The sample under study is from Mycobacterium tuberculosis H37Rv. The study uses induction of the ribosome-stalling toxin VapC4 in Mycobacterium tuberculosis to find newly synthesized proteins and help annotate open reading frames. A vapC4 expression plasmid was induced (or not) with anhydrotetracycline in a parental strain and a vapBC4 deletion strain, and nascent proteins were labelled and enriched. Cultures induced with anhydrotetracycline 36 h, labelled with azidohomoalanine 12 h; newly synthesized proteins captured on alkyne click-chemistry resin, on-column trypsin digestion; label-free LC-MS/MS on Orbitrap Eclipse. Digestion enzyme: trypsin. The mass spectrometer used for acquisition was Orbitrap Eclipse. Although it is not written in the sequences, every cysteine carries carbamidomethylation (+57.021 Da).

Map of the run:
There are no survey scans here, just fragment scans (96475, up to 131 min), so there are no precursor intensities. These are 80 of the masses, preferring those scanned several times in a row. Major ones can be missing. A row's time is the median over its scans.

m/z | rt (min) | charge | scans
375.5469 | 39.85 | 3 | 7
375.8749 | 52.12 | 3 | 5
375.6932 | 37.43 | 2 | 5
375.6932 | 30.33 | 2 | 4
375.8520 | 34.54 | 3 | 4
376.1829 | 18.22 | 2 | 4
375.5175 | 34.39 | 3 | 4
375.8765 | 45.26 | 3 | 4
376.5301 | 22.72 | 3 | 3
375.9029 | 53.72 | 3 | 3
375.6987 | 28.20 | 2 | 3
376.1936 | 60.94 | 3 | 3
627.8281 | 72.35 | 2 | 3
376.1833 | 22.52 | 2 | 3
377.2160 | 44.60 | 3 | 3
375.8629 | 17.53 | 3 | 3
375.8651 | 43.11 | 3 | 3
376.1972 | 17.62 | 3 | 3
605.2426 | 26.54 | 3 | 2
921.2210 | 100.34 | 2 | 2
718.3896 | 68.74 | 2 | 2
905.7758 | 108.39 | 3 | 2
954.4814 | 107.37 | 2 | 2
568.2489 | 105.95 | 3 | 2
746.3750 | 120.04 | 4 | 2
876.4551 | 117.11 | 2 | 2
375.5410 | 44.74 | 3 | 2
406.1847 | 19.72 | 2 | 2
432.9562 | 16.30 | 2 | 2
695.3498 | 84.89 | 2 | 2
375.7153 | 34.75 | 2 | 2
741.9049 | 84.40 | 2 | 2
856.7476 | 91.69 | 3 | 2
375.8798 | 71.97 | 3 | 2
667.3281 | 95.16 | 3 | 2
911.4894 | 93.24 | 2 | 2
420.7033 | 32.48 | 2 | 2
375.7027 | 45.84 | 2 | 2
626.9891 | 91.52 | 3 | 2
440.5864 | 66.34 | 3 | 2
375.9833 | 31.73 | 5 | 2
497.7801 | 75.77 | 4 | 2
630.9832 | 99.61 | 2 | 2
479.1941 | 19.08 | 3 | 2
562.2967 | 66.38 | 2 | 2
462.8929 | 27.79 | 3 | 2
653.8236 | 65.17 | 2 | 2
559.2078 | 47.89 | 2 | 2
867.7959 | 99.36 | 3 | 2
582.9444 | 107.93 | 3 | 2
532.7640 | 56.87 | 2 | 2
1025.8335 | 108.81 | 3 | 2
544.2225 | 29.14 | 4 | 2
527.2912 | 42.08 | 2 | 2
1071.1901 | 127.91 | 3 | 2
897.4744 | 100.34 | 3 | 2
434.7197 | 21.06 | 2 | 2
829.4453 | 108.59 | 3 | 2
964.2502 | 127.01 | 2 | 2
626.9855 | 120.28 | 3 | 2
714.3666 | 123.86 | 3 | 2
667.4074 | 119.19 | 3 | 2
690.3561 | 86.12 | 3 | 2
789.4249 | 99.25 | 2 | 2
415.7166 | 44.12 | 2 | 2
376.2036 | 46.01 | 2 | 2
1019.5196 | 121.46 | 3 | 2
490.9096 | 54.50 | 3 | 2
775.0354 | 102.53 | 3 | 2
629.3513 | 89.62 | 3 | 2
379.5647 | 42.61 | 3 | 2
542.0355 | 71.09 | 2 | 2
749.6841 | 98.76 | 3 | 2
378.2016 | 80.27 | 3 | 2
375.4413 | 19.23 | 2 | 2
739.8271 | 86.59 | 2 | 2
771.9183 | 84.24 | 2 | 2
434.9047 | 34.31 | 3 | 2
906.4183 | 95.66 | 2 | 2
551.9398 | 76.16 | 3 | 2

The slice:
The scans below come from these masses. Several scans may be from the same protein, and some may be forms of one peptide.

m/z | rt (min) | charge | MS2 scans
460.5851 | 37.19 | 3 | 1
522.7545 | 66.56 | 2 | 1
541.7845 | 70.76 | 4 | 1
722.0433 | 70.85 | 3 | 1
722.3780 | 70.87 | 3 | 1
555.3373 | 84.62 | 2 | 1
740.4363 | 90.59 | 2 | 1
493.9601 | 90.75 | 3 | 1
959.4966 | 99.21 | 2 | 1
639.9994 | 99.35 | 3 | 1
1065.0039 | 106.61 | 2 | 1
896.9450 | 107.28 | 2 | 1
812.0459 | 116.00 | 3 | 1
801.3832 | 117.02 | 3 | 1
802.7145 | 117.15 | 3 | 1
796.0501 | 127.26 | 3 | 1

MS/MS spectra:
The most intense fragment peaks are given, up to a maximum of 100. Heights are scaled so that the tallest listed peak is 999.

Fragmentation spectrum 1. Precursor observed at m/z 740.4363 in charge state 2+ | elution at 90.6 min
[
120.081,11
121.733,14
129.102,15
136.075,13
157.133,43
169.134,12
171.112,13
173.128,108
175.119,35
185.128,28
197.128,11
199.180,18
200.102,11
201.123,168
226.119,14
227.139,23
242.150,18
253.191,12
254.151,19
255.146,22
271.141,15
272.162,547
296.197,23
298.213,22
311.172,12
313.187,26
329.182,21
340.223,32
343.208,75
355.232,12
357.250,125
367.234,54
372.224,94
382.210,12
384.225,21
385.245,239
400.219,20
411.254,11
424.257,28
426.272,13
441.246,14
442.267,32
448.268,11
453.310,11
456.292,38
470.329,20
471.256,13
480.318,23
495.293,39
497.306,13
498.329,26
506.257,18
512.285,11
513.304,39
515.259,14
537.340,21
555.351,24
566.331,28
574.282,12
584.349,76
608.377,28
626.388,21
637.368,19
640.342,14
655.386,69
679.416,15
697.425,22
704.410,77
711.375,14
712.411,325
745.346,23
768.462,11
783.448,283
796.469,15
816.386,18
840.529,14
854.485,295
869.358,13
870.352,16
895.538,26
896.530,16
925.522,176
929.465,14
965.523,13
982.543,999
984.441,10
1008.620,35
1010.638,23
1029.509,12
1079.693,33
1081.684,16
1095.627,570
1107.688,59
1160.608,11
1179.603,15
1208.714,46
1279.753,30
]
Fragment assignments: 175.119 (y1 +R) | 343.208 (y3 +AP) | 456.292 (y4 +L) | 584.349 (y5 +Q) | 655.386 (y6 +A) | 712.411 (y7 +G) | 783.448 (y8 +A) | 854.485 (y9 +A) | 925.522 (y10 +A) | 982.543 (y11 +G) | 1095.627 (y12 +I) | 1279.753 (y14 +AI) | 201.123 (b2 +SL) | 272.162 (b3 +A) | 385.245 (b4 +I) | 498.329 (b5 +I) | 555.351 (b6 +G) | 626.388 (b7 +A) | 697.425 (b8 +A) | 768.462 (b9 +A) | 255.146 (y2-NH3) | 965.523 (y11-NH3) | 254.151 (b3-H2O) | 367.234 (b4-H2O) | 480.318 (b5-H2O) | 537.340 (b6-H2O) | 608.377 (b7-H2O) | 679.416 (b8-H2O) | 173.128 (a2) | 357.250 (a4) | 157.133 (internal LA-CO) | 171.112 (internal IG) | 185.128 (internal LA) | 200.102 (internal AQ) | 242.150 (internal QL) | 271.141 (internal GAAA) | 298.213 (internal LAI) | 313.187 (internal AQL) | 355.232 (internal AIIG) | 384.225 (internal AQLA)
Match: SLAIIGAAAGAQLAPR [near certain]
Likely also present: RADLVIGAVLVPGAK [z=2] - 372.224 (y4) | 796.469 (b8) | 895.538 (b9) | 1008.620 (b10) | 1107.688 (b11)

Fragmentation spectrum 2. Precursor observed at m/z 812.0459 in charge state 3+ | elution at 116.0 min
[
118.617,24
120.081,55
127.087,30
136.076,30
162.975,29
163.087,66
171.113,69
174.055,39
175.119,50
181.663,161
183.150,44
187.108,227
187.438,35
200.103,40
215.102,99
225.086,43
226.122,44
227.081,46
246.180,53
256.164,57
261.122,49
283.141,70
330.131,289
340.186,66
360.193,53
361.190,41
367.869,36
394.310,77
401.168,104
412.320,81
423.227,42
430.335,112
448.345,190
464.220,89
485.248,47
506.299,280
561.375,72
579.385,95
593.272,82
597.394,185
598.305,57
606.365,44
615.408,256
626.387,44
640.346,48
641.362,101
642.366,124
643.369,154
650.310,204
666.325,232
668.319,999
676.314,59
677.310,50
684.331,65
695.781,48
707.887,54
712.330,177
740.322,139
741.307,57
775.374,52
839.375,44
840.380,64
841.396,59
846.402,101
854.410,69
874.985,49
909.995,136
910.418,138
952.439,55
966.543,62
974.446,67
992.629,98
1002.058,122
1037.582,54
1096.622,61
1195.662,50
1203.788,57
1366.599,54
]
Fragment assignments: 175.119 (y1 +R) | 464.220 (y3 +AW[Dioxidation]) | 593.272 (y4 +E) | 839.375 (y6 +VM[Oxidation]) | 910.418 (y7 +A) | 1366.599 (y12) | 215.102 (b2 +DV) | 330.131 (b3 +D) | 401.168 (b4 +A) | 841.396 (b8) | 775.374 (y6-CH4SO) | 952.439 (b9-NH3) | 187.108 (a2)
Match: DVDAPLETQVADAAQAVM[Oxidation]EAW[Dioxidation]R [toss-up]

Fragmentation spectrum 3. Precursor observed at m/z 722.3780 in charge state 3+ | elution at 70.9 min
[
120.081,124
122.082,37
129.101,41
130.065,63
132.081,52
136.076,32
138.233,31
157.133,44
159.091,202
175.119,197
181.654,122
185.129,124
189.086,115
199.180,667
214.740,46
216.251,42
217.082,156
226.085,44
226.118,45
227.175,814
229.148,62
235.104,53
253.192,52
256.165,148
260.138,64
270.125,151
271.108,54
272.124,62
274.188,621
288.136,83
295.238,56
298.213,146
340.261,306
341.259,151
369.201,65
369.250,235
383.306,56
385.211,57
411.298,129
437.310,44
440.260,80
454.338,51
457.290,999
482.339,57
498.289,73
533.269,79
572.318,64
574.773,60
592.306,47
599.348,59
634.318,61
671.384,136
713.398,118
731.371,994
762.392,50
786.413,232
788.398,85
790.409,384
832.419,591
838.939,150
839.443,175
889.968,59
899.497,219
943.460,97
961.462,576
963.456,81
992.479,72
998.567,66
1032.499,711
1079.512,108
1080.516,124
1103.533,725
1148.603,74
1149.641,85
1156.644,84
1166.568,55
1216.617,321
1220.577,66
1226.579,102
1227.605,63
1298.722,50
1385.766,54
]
Fragment assignments: 175.119 (y1 +R) | 457.290 (y4 +PGK) | 229.148 (y4^2) | 572.318 (y5 +D) | 671.384 (y6 +V) | 786.413 (y7 +D) | 899.497 (y8 +I) | 998.567 (y9 +V) | 1156.644 (y11 +GT) | 1298.722 (y13 +AA) | 790.409 (y16^2 +GHS) | 838.939 (y17^2 +P) | 288.136 (b2 +WT) | 533.269 (b11^2) | 1166.568 (b12 +T) | 440.260 (y4-NH3) | 270.125 (b2-H2O) | 574.773 (b12-H2O^2) | 260.138 (a2) | 159.091 (imm(W)) | 839.443 (y17^2+i)
Match: WTVTPGHSAAGTVIDVDPGKR isolated at M+1 [near certain]

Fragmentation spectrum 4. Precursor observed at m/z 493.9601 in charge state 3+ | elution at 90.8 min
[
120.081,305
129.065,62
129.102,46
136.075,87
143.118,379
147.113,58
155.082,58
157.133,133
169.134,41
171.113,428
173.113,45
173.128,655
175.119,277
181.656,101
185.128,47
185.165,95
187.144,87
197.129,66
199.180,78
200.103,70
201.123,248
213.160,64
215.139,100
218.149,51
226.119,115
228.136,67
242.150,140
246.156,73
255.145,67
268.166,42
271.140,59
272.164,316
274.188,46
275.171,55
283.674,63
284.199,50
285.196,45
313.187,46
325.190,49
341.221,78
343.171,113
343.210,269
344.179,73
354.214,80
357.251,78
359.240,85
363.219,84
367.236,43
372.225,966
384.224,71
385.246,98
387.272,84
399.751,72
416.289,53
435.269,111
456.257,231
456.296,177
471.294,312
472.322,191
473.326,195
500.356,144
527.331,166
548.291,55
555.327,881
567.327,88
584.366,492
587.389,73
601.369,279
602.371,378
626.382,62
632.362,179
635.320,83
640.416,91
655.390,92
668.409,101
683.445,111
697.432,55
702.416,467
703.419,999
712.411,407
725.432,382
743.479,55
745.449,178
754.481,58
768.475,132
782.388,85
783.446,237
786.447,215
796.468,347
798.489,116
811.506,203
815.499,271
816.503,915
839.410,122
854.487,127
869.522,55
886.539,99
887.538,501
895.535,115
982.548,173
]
The same neutral mass as scan 1, at another charge and at about the same time. The peaks in common include that scan's y1, y3, y4, y6, y7, y8, y9 and y11.
Fragment assignments: 175.119 (y1 +R) | 343.210 (y3 +AP) | 456.296 (y4 +L) | 655.390 (y6 +AQ) | 712.411 (y7 +G) | 783.446 (y8 +A) | 854.487 (y9 +A) | 982.548 (y11 +GA) | 201.123 (b2 +SL) | 272.164 (b3 +A) | 385.246 (b4 +I) | 626.382 (b7 +IGA) | 697.432 (b8 +A) | 768.475 (b9 +A) | 255.145 (y2-NH3) | 567.327 (y5-NH3) | 367.236 (b4-H2O) | 173.128 (a2) | 357.251 (a4)
Match: SLAIIGAAAGAQLAPR [near certain]
Likely also present: RADLVIGAVLVPGAK [z=3] - 147.113 (y1) | 218.149 (y2) | 275.171 (y3) | 343.171 (b3) | 372.225 (y4) | 456.257 (b4) | 471.294 (y5) | 555.327 (b5) | 668.409 (b6) | 683.445 (y7) | 725.432 (b7) | 754.481 (y8) | 796.468 (b8) | 811.506 (y9) | 895.535 (b9)

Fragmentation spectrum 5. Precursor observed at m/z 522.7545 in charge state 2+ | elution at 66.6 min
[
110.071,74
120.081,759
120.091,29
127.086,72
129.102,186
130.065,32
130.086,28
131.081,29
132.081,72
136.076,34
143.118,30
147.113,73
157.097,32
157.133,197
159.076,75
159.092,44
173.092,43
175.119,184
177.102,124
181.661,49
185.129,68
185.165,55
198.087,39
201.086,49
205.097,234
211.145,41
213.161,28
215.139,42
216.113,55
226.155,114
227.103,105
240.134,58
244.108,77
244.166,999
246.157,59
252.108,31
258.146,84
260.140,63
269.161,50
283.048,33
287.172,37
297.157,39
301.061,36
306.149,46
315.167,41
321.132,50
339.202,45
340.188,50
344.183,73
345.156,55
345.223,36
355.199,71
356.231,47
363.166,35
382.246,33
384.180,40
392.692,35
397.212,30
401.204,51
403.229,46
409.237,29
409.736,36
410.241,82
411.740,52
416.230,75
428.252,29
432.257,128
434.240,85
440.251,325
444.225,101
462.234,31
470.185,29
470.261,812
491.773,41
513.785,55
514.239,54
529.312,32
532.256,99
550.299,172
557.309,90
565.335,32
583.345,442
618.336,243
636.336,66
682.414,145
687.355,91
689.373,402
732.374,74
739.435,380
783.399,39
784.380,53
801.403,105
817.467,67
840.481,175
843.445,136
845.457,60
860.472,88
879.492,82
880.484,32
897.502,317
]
Fragment assignments: 175.119 (y1 +R) | 403.229 (y3 +LD) | 550.299 (y4 +F) | 687.355 (y5 +H) | 344.183 (y5^2) | 801.403 (y6 +N) | 401.204 (y6^2) | 244.108 (b2 +GW) | 784.380 (y6-NH3) | 392.692 (y6-NH3^2) | 216.113 (a2) | 514.239 (precursor-NH3^2) | 110.071 (imm(H)) | 120.081 (imm(F)) | 159.092 (imm(W))
Match: GWNHFLDR [near certain]
Likely also present: FGTGVLPEPK [z=2] - 147.113 (y1) | 205.097 (b2) | 244.166 (y2) | 363.166 (b4) | 462.234 (b5) | 470.261 (y4) | 583.345 (y5) | 682.414 (y6) | 739.435 (y7) | 840.481 (y8) | 897.502 (y9)

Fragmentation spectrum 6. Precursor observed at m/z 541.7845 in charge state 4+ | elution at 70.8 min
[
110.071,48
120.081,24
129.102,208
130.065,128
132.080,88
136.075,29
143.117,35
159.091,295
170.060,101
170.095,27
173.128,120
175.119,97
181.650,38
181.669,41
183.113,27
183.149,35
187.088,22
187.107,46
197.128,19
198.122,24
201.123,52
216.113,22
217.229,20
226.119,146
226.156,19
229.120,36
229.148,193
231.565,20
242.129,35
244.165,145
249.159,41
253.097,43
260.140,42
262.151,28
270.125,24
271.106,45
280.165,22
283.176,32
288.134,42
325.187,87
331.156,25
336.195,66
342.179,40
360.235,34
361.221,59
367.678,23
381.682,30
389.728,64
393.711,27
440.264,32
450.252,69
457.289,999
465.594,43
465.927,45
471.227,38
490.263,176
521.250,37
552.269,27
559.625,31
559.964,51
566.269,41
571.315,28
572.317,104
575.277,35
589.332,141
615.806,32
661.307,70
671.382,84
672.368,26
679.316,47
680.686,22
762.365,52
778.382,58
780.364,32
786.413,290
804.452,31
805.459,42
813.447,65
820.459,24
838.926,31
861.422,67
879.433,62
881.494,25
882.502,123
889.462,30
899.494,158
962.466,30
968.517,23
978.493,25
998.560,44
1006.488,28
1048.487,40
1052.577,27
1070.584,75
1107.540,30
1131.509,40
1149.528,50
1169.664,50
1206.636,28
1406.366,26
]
Fragment assignments: 175.119 (y1 +R) | 360.235 (y3 +GK) | 457.289 (y4 +P) | 229.148 (y4^2) | 572.317 (y5 +D) | 671.382 (y6 +V) | 336.195 (y6^2) | 786.413 (y7 +D) | 393.711 (y7^2) | 899.494 (y8 +I) | 450.252 (y8^2) | 998.560 (y9 +V) | 559.625 (y17^3) | 889.462 (y18^2 +T) | 288.134 (b2 +WT) | 440.264 (y4-NH3) | 881.494 (y8-H2O) | 270.125 (b2-H2O) | 260.140 (a2) | 173.128 (internal TV-CO) | 183.113 (internal TV-H2O) | 201.123 (internal TV) | 229.120 (internal ID) | 283.176 (internal PGK) | 110.071 (imm(H)) | 159.091 (imm(W)) | 559.964 (y17^3+i)
Match: WTVTPGHSAAGTVIDVDPGKR [near certain]

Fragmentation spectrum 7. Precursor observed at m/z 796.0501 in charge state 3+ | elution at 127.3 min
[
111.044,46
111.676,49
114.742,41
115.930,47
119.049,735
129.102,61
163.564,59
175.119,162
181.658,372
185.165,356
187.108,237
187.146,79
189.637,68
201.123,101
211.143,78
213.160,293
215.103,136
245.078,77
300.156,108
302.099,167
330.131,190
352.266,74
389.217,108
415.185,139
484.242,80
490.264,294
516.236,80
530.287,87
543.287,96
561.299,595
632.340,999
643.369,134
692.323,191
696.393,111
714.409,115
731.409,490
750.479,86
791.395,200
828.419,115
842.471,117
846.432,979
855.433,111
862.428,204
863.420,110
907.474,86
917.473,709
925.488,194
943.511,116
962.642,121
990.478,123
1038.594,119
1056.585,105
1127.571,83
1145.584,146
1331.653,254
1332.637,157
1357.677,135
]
Fragment assignments: 175.119 (y1 +R) | 692.323 (y5) | 791.395 (y6 +V) | 862.428 (y7 +A) | 990.478 (y8 +Q) | 215.103 (b2 +DV) | 330.131 (b3 +D) | 187.108 (a2)
Match: DVDAPLETQVADAAQAVMEAWR [very likely]
Likely also present: VITTDLAQTLGEDLADVAATVDR [z=3] - 213.160 (b2) | 389.217 (y3) | 490.264 (y4) | 530.287 (b5) | 561.299 (y5) | 632.340 (y6) | 643.369 (b6) | 714.409 (b7) | 731.409 (y7) | 842.471 (b8) | 846.432 (y8) | 917.473 (y9) | 943.511 (b9) | 1145.584 (y11) | 1331.653 (y13)

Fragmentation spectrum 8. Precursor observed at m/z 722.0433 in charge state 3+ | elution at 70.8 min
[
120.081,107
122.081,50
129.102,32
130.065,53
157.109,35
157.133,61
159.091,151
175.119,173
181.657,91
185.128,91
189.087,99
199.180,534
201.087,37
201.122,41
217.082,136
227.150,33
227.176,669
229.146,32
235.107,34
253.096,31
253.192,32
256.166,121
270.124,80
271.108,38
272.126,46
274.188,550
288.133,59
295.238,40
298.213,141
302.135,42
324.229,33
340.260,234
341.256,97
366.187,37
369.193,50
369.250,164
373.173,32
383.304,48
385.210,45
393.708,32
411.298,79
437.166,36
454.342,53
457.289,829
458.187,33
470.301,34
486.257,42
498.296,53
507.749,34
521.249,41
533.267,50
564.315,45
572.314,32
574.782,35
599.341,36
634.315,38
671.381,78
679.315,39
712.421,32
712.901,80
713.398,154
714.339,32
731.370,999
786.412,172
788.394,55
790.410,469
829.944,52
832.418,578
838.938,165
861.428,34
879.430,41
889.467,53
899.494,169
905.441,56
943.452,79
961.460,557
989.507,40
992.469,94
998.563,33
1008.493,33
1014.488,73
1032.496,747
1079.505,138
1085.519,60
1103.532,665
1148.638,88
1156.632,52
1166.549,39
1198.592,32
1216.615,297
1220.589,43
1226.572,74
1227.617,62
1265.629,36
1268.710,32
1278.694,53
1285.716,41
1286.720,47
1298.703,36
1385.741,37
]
Same neutral mass as scan 6, in a different charge state and at about the same time. The peaks in common include scan 6's y4^2, y5, y6, y7, y7^2, y8, y9 and y18^2.
Fragment assignments: 175.119 (y1 +R) | 457.289 (y4 +PGK) | 229.146 (y4^2) | 572.314 (y5 +D) | 671.381 (y6 +V) | 786.412 (y7 +D) | 393.708 (y7^2) | 899.494 (y8 +I) | 998.563 (y9 +V) | 1156.632 (y11 +GT) | 1298.703 (y13 +AA) | 1385.741 (y14 +S) | 790.410 (y16^2 +GH) | 838.938 (y17^2 +P) | 889.467 (y18^2 +T) | 989.507 (y20^2 +TV) | 288.133 (b2 +WT) | 1008.493 (b10) | 533.267 (b11^2 +G) | 1166.549 (b12 +T) | 1265.629 (b13 +V) | 157.109 (y1-H2O) | 829.944 (y17-H2O^2) | 270.124 (b2-H2O) | 369.193 (b3-H2O) | 574.782 (b12-H2O^2) | 521.249 (internal PGHSAA) | 159.091 (imm(W))
Match: WTVTPGHSAAGTVIDVDPGKR [near certain]
Likely also present: LLLAAETPTSGDVR [z=2] - 227.176 (b2) | 274.188 (y2) | 340.260 (b3) | 411.298 (b4) | 634.315 (y6) | 712.421 (b7) | 731.370 (y7) | 832.418 (y8) | 961.460 (y9) | 1032.496 (y10) | 1103.532 (y11) | 1216.615 (y12)

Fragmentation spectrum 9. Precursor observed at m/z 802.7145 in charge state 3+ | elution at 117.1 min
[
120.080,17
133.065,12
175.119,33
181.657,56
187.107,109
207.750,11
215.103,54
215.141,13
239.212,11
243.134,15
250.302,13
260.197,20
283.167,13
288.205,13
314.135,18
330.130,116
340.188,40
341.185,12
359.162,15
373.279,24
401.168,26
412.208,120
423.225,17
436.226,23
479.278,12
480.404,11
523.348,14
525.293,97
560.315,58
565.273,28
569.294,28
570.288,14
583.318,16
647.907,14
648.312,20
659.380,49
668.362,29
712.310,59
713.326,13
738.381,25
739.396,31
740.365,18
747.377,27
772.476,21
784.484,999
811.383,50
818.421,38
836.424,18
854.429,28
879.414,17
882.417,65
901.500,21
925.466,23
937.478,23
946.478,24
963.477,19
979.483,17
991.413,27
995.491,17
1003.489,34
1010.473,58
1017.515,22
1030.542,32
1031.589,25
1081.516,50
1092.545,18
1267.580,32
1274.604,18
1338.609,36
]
Against scan 7, this peptide measures about 19.99 Da heavier. The peaks in common include that scan's b2, b3 and y1. Shifted by that mass: scan 7's y5 to 712.310, y6 to 811.383, y7 to 882.417, y8 to 1010.473.
Fragment assignments: 175.119 (y1 +R) | 436.226 (y3 +AW[Trp->Kynurenin]) | 565.273 (y4 +E) | 712.310 (y5 +M[Oxidation]) | 811.383 (y6 +V) | 882.417 (y7 +A) | 1010.473 (y8 +Q) | 1081.516 (y9 +A) | 1267.580 (y11 +DA) | 1338.609 (y12 +A) | 1003.489 (y18^2) | 215.103 (b2 +DV) | 330.130 (b3 +D) | 401.168 (b4 +A) | 648.312 (y5-CH4SO) | 747.377 (y6-CH4SO) | 818.421 (y7-CH4SO) | 946.478 (y8-CH4SO) | 1017.515 (y9-CH4SO) | 187.107 (a2) | 340.188 (internal PLE) | 569.294 (internal PLETQ) | 668.362 (internal PLETQV)
Match: DVDAPLETQVADAAQAVM[Oxidation]EAW[Trp->Kynurenin]R [very likely]

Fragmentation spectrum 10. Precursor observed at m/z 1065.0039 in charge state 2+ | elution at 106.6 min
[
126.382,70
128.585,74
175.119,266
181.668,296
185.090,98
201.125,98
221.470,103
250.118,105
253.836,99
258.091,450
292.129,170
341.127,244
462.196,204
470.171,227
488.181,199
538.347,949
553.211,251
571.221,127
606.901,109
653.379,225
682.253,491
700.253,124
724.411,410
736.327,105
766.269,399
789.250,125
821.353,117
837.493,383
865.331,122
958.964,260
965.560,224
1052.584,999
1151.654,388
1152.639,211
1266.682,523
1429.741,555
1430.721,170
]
Fragment assignments: 175.119 (y1 +R) | 538.347 (y4 +HLL) | 653.379 (y5 +D) | 724.411 (y6 +A) | 837.493 (y7 +L) | 965.560 (y8 +Q) | 1052.584 (y9 +S) | 1151.654 (y10 +V) | 1266.682 (y11 +D) | 1429.741 (y12 +Y) | 958.964 (y16^2) | 470.171 (b4) | 571.221 (b5 +T) | 292.129 (b3-H2O) | 553.211 (b5-H2O) | 682.253 (b6-H2O) | 185.090 (a2) | 258.091 (internal PC) | 488.181 (internal PCTE) | 766.269 (internal PCTEYD)
Match: [Gln->pyro-Glu]-QTPCTEYDVSQLADHLLR [near certain]

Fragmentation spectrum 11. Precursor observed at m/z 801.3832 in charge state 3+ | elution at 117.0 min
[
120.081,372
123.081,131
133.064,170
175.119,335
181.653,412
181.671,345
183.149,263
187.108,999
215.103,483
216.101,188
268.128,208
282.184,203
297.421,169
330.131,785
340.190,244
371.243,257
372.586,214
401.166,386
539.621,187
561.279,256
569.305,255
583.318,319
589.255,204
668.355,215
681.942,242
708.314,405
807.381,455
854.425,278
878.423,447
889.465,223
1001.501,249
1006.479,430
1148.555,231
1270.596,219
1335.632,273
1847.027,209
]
Against scan 9, this peptide measures about 3.99 Da lighter. Recurring here: scan 9's b2, b3, b4 and y1. Shifted by that mass: scan 9's y4 to 561.279, y5 to 708.314, y6 to 807.381, y7 to 878.423, y8 to 1006.479.
Fragment assignments: 175.119 (y1 +R) | 561.279 (y4 +EAW) | 708.314 (y5 +M[Oxidation]) | 807.381 (y6 +V) | 878.423 (y7 +A) | 1006.479 (y8 +Q) | 1148.555 (y10 +AA) | 1001.501 (y18^2) | 215.103 (b2 +DV) | 330.131 (b3 +D) | 401.166 (b4 +A) | 187.108 (a2) | 340.190 (internal PLE)
Match: DVDAPLETQVADAAQAVM[Oxidation]EAWR [very likely]

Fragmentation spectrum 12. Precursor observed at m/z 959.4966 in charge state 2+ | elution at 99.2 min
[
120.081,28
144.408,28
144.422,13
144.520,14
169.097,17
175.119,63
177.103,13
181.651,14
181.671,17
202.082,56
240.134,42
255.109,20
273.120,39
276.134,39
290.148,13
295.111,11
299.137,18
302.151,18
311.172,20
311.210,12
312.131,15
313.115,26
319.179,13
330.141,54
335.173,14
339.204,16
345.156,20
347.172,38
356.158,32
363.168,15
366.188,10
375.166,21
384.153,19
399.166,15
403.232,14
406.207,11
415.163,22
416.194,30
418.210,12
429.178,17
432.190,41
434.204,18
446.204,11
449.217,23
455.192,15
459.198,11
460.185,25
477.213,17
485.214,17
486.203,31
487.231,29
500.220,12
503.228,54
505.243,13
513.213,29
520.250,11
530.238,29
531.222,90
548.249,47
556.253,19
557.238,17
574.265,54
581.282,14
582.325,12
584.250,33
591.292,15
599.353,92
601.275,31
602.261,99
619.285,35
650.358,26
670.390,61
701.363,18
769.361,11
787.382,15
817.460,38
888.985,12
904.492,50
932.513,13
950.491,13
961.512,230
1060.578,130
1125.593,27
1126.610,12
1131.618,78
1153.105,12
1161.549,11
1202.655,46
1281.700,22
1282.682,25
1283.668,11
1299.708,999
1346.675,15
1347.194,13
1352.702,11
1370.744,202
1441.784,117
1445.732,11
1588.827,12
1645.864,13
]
Fragment assignments: 175.119 (y1 +R) | 290.148 (y2 +D) | 403.232 (y3 +L) | 599.353 (y5 +PV) | 670.390 (y6 +A) | 817.460 (y7 +F) | 904.492 (y8 +S) | 961.512 (y9 +G) | 1060.578 (y10 +V) | 1131.618 (y11 +A) | 1202.655 (y12 +A) | 1299.708 (y13 +P) | 650.358 (y13^2) | 1370.744 (y14 +A) | 1441.784 (y15 +A) | 1645.864 (y17 +GF) | 202.082 (b2 +NS) | 273.120 (b3 +A) | 330.141 (b4 +G) | 477.213 (b5 +F) | 548.249 (b6 +A) | 619.285 (b7 +A) | 787.382 (b9 +PA) | 582.325 (y5-NH3) | 1281.700 (y13-H2O) | 1282.682 (y13-NH3) | 255.109 (b3-H2O) | 312.131 (b4-H2O) | 313.115 (b4-NH3) | 459.198 (b5-H2O) | 460.185 (b5-NH3) | 530.238 (b6-H2O) | 531.222 (b6-NH3) | 601.275 (b7-H2O) | 602.261 (b7-NH3) | 769.361 (b9-H2O) | 449.217 (a5) | 520.250 (a6) | 591.292 (a7) | 950.491 (precursor-H2O^2) | 169.097 (internal AP) | 240.134 (internal AAP) | 276.134 (internal AGF) | 311.172 (internal AAPA) | 339.204 (internal PAAV) | 347.172 (internal AGFA) | 363.168 (internal SAGF) | 120.081 (imm(F))
Match: NSAGFAAPAAVGSFAPVLDR [near certain]

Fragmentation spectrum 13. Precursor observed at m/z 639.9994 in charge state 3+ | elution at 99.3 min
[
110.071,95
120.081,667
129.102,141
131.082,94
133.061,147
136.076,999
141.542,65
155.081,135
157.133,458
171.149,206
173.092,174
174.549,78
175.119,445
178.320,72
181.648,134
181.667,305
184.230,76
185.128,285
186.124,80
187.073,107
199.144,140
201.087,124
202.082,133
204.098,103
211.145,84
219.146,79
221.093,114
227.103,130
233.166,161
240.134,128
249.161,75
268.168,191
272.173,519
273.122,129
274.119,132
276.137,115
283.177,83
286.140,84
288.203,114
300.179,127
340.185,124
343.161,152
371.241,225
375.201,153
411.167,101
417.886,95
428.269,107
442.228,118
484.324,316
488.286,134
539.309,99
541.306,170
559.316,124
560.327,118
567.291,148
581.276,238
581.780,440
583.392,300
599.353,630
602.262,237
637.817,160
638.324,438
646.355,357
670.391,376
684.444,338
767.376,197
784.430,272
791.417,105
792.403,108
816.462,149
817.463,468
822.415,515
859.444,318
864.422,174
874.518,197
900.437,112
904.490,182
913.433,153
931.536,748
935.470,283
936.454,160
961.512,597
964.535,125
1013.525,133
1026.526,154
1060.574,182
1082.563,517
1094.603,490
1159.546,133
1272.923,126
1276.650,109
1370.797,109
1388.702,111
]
Same neutral mass as scan 12, in a different charge state and at about the same time. Recurring here: scan 12's b3, y1, y5, y6, y7, y8, y9 and y10.
Fragment assignments: 175.119 (y1 +R) | 599.353 (y5) | 300.179 (y5^2) | 670.391 (y6 +A) | 817.463 (y7 +F) | 904.490 (y8 +S) | 961.512 (y9 +G) | 1060.574 (y10 +V) | 202.082 (b2 +NS) | 273.122 (b3 +A) | 602.262 (b7-NH3) | 240.134 (internal AAP) | 268.168 (internal APV) | 276.137 (internal AGF) | 120.081 (imm(F))
Match: NSAGFAAPAAVGSFAPVLDR [very likely]
Likely also present: AESIQHTWFGLSALAER [z=3] - 201.087 (b2) | 375.201 (y3) | 488.286 (y4) | 646.355 (y6) | 816.462 (y8)

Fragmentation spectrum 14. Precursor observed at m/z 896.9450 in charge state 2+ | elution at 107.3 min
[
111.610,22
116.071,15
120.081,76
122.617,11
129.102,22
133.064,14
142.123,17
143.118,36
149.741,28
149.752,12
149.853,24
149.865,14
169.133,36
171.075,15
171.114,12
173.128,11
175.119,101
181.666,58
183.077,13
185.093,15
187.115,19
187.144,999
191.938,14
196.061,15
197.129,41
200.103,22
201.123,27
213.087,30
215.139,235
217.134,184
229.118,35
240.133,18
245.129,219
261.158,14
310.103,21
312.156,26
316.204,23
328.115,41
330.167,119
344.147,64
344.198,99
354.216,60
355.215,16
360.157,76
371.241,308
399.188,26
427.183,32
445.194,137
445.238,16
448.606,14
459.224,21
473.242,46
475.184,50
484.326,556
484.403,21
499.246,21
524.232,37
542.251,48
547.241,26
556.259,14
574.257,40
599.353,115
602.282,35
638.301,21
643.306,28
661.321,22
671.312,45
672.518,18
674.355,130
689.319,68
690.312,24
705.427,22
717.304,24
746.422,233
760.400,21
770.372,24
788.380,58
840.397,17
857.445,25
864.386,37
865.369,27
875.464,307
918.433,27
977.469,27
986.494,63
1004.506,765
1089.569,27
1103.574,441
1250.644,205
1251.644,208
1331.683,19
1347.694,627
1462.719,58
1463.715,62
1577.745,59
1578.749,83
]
Fragment assignments: no assignments
Match: none found
Part of the spectrum fits: TLDDPFVEEFDLPVR [z=2] - 175.119 (y1) | 215.139 (b2) | 330.167 (b3) | 371.241 (y3) | 445.194 (b4) | 484.326 (y4) | 599.353 (y5) | 689.319 (b6) | 746.422 (y6) | 788.380 (b7) | 875.464 (y7) | 1004.506 (y8) | 1103.574 (y9) | 1250.644 (y10) | 1347.694 (y11) | 1462.719 (y12) | 1577.745 (y13)

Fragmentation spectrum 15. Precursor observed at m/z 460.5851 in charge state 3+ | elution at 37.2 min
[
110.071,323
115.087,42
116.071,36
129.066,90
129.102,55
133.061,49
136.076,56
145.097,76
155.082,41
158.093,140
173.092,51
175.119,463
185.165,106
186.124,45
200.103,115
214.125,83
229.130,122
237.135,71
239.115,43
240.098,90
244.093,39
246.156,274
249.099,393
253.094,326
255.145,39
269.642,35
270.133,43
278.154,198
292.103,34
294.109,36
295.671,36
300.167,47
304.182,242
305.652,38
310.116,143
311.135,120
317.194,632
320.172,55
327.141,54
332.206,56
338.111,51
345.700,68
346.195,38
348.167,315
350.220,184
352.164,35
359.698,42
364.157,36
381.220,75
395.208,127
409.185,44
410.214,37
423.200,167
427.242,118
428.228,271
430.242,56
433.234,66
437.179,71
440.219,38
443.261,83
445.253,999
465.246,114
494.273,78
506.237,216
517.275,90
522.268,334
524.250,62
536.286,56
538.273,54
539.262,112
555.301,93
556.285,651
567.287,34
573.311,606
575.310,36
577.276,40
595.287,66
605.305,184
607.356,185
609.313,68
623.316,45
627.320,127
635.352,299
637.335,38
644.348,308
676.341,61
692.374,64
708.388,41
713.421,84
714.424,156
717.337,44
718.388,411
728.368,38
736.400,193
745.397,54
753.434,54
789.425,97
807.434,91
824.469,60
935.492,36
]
Fragment assignments: 175.119 (y1 +R) | 246.156 (y2 +A) | 317.194 (y3 +A) | 445.253 (y4 +Q) | 573.311 (y5 +Q) | 644.348 (y6 +A) | 745.397 (y7 +T) | 350.220 (b3 +LVH) | 465.246 (b4 +D) | 522.268 (b5 +G) | 635.352 (b6 +L) | 736.400 (b7 +T) | 807.434 (b8 +A) | 935.492 (b9 +Q) | 158.093 (y1-NH3) | 229.130 (y2-NH3) | 300.167 (y3-NH3) | 427.242 (y4-H2O) | 428.228 (y4-NH3) | 556.285 (y5-NH3) | 627.320 (y6-NH3) | 728.368 (y7-NH3) | 332.206 (b3-H2O) | 718.388 (b7-H2O) | 359.698 (b7-H2O^2) | 789.425 (b8-H2O) | 185.165 (a2) | 494.273 (a5) | 607.356 (a6) | 145.097 (internal TA-CO) | 155.082 (internal TA-H2O) | 173.092 (internal TA) | 200.103 (internal AQ) | 237.135 (internal VH) | 253.094 (internal HD) | 310.116 (internal HDG) | 352.164 (internal VHD) | 409.185 (internal VHDG) | 423.200 (internal HDGL) | 110.071 (imm(H))
Match: LVHDGLTAQQAAR [near certain]

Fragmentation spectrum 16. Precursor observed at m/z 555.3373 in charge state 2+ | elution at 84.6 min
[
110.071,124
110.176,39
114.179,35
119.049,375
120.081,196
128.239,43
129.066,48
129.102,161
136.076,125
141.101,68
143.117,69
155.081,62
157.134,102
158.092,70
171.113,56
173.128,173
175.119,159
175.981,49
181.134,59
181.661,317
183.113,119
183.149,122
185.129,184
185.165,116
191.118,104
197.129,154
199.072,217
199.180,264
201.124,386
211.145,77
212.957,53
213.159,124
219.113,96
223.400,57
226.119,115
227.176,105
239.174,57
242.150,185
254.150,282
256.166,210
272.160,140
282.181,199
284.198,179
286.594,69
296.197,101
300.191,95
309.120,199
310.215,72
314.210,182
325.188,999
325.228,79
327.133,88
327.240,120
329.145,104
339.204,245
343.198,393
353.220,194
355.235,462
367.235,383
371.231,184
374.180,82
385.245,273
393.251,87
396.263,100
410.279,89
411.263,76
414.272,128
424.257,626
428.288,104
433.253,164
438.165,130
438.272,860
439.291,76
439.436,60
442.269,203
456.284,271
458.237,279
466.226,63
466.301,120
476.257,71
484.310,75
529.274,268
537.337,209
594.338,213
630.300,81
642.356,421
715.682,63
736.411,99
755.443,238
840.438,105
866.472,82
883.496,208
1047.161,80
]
Fragment assignments: 175.119 (y1 +R) | 458.237 (y4 +PGE) | 529.274 (y5 +A) | 642.356 (y6 +L) | 755.443 (y7 +L) | 883.496 (y8 +Q) | 227.176 (b2 +LL) | 355.235 (b3 +Q) | 158.092 (y1-NH3) | 866.472 (y8-NH3) | 433.253 (y8-H2O^2) | 199.180 (a2) | 327.240 (a3)
Match: LLQLLAPGER [near certain]

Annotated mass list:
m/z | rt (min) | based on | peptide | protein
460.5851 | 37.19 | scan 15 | LVHDGLTAQQAAR | Probable transcriptional regulatory protein (Possibly ArsR-family) (O53773)
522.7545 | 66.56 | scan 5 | GWNHFLDR | Probable transcriptional regulatory protein (Possibly ArsR-family) (O53773)
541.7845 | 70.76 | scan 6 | WTVTPGHSAAGTVIDVDPGKR | Probable transcriptional regulatory protein (Possibly ArsR-family) (O53773)
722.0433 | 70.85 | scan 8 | WTVTPGHSAAGTVIDVDPGKR | Probable transcriptional regulatory protein (Possibly ArsR-family) (O53773)
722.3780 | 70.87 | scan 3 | WTVTPGHSAAGTVIDVDPGKR isolated at M+1 | Probable transcriptional regulatory protein (Possibly ArsR-family) (O53773)
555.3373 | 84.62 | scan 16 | LLQLLAPGER | Probable transcriptional regulatory protein (Possibly ArsR-family) (O53773)
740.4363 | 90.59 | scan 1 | SLAIIGAAAGAQLAPR | Probable transcriptional regulatory protein (Possibly ArsR-family) (O53773)
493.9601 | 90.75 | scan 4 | SLAIIGAAAGAQLAPR | Probable transcriptional regulatory protein (Possibly ArsR-family) (O53773)
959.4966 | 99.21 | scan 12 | NSAGFAAPAAVGSFAPVLDR | Probable transcriptional regulatory protein (Possibly ArsR-family) (O53773)
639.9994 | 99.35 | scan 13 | NSAGFAAPAAVGSFAPVLDR | Probable transcriptional regulatory protein (Possibly ArsR-family) (O53773)
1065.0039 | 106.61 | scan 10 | [Gln->pyro-Glu]-QTPCTEYDVSQLADHLLR | Probable transcriptional regulatory protein (Possibly ArsR-family) (O53773)
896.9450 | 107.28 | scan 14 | unknown | -
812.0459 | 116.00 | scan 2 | DVDAPLETQVADAAQAVM[Oxidation]EAW[Dioxidation]R (only a guess) | Probable transcriptional regulatory protein (Possibly ArsR-family) (O53773), if the peptide is right
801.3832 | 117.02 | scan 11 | DVDAPLETQVADAAQAVM[Oxidation]EAWR | Probable transcriptional regulatory protein (Possibly ArsR-family) (O53773)
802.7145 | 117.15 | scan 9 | DVDAPLETQVADAAQAVM[Oxidation]EAW[Trp->Kynurenin]R | Probable transcriptional regulatory protein (Possibly ArsR-family) (O53773)
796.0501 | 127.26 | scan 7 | DVDAPLETQVADAAQAVMEAWR | Probable transcriptional regulatory protein (Possibly ArsR-family) (O53773)

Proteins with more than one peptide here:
- Scans 1, 3, 4, 5, 6, 7, 8, 9, 10, 11, 12, 13, 15 and 16: 8 peptides of Probable transcriptional regulatory protein (Possibly ArsR-family) (Rv0576, O53773). These scans cover residues 13-22, 148-168, 203-215, 219-226, 276-331 and 398-417 of its 434 residues. Scan 2 may belong here too.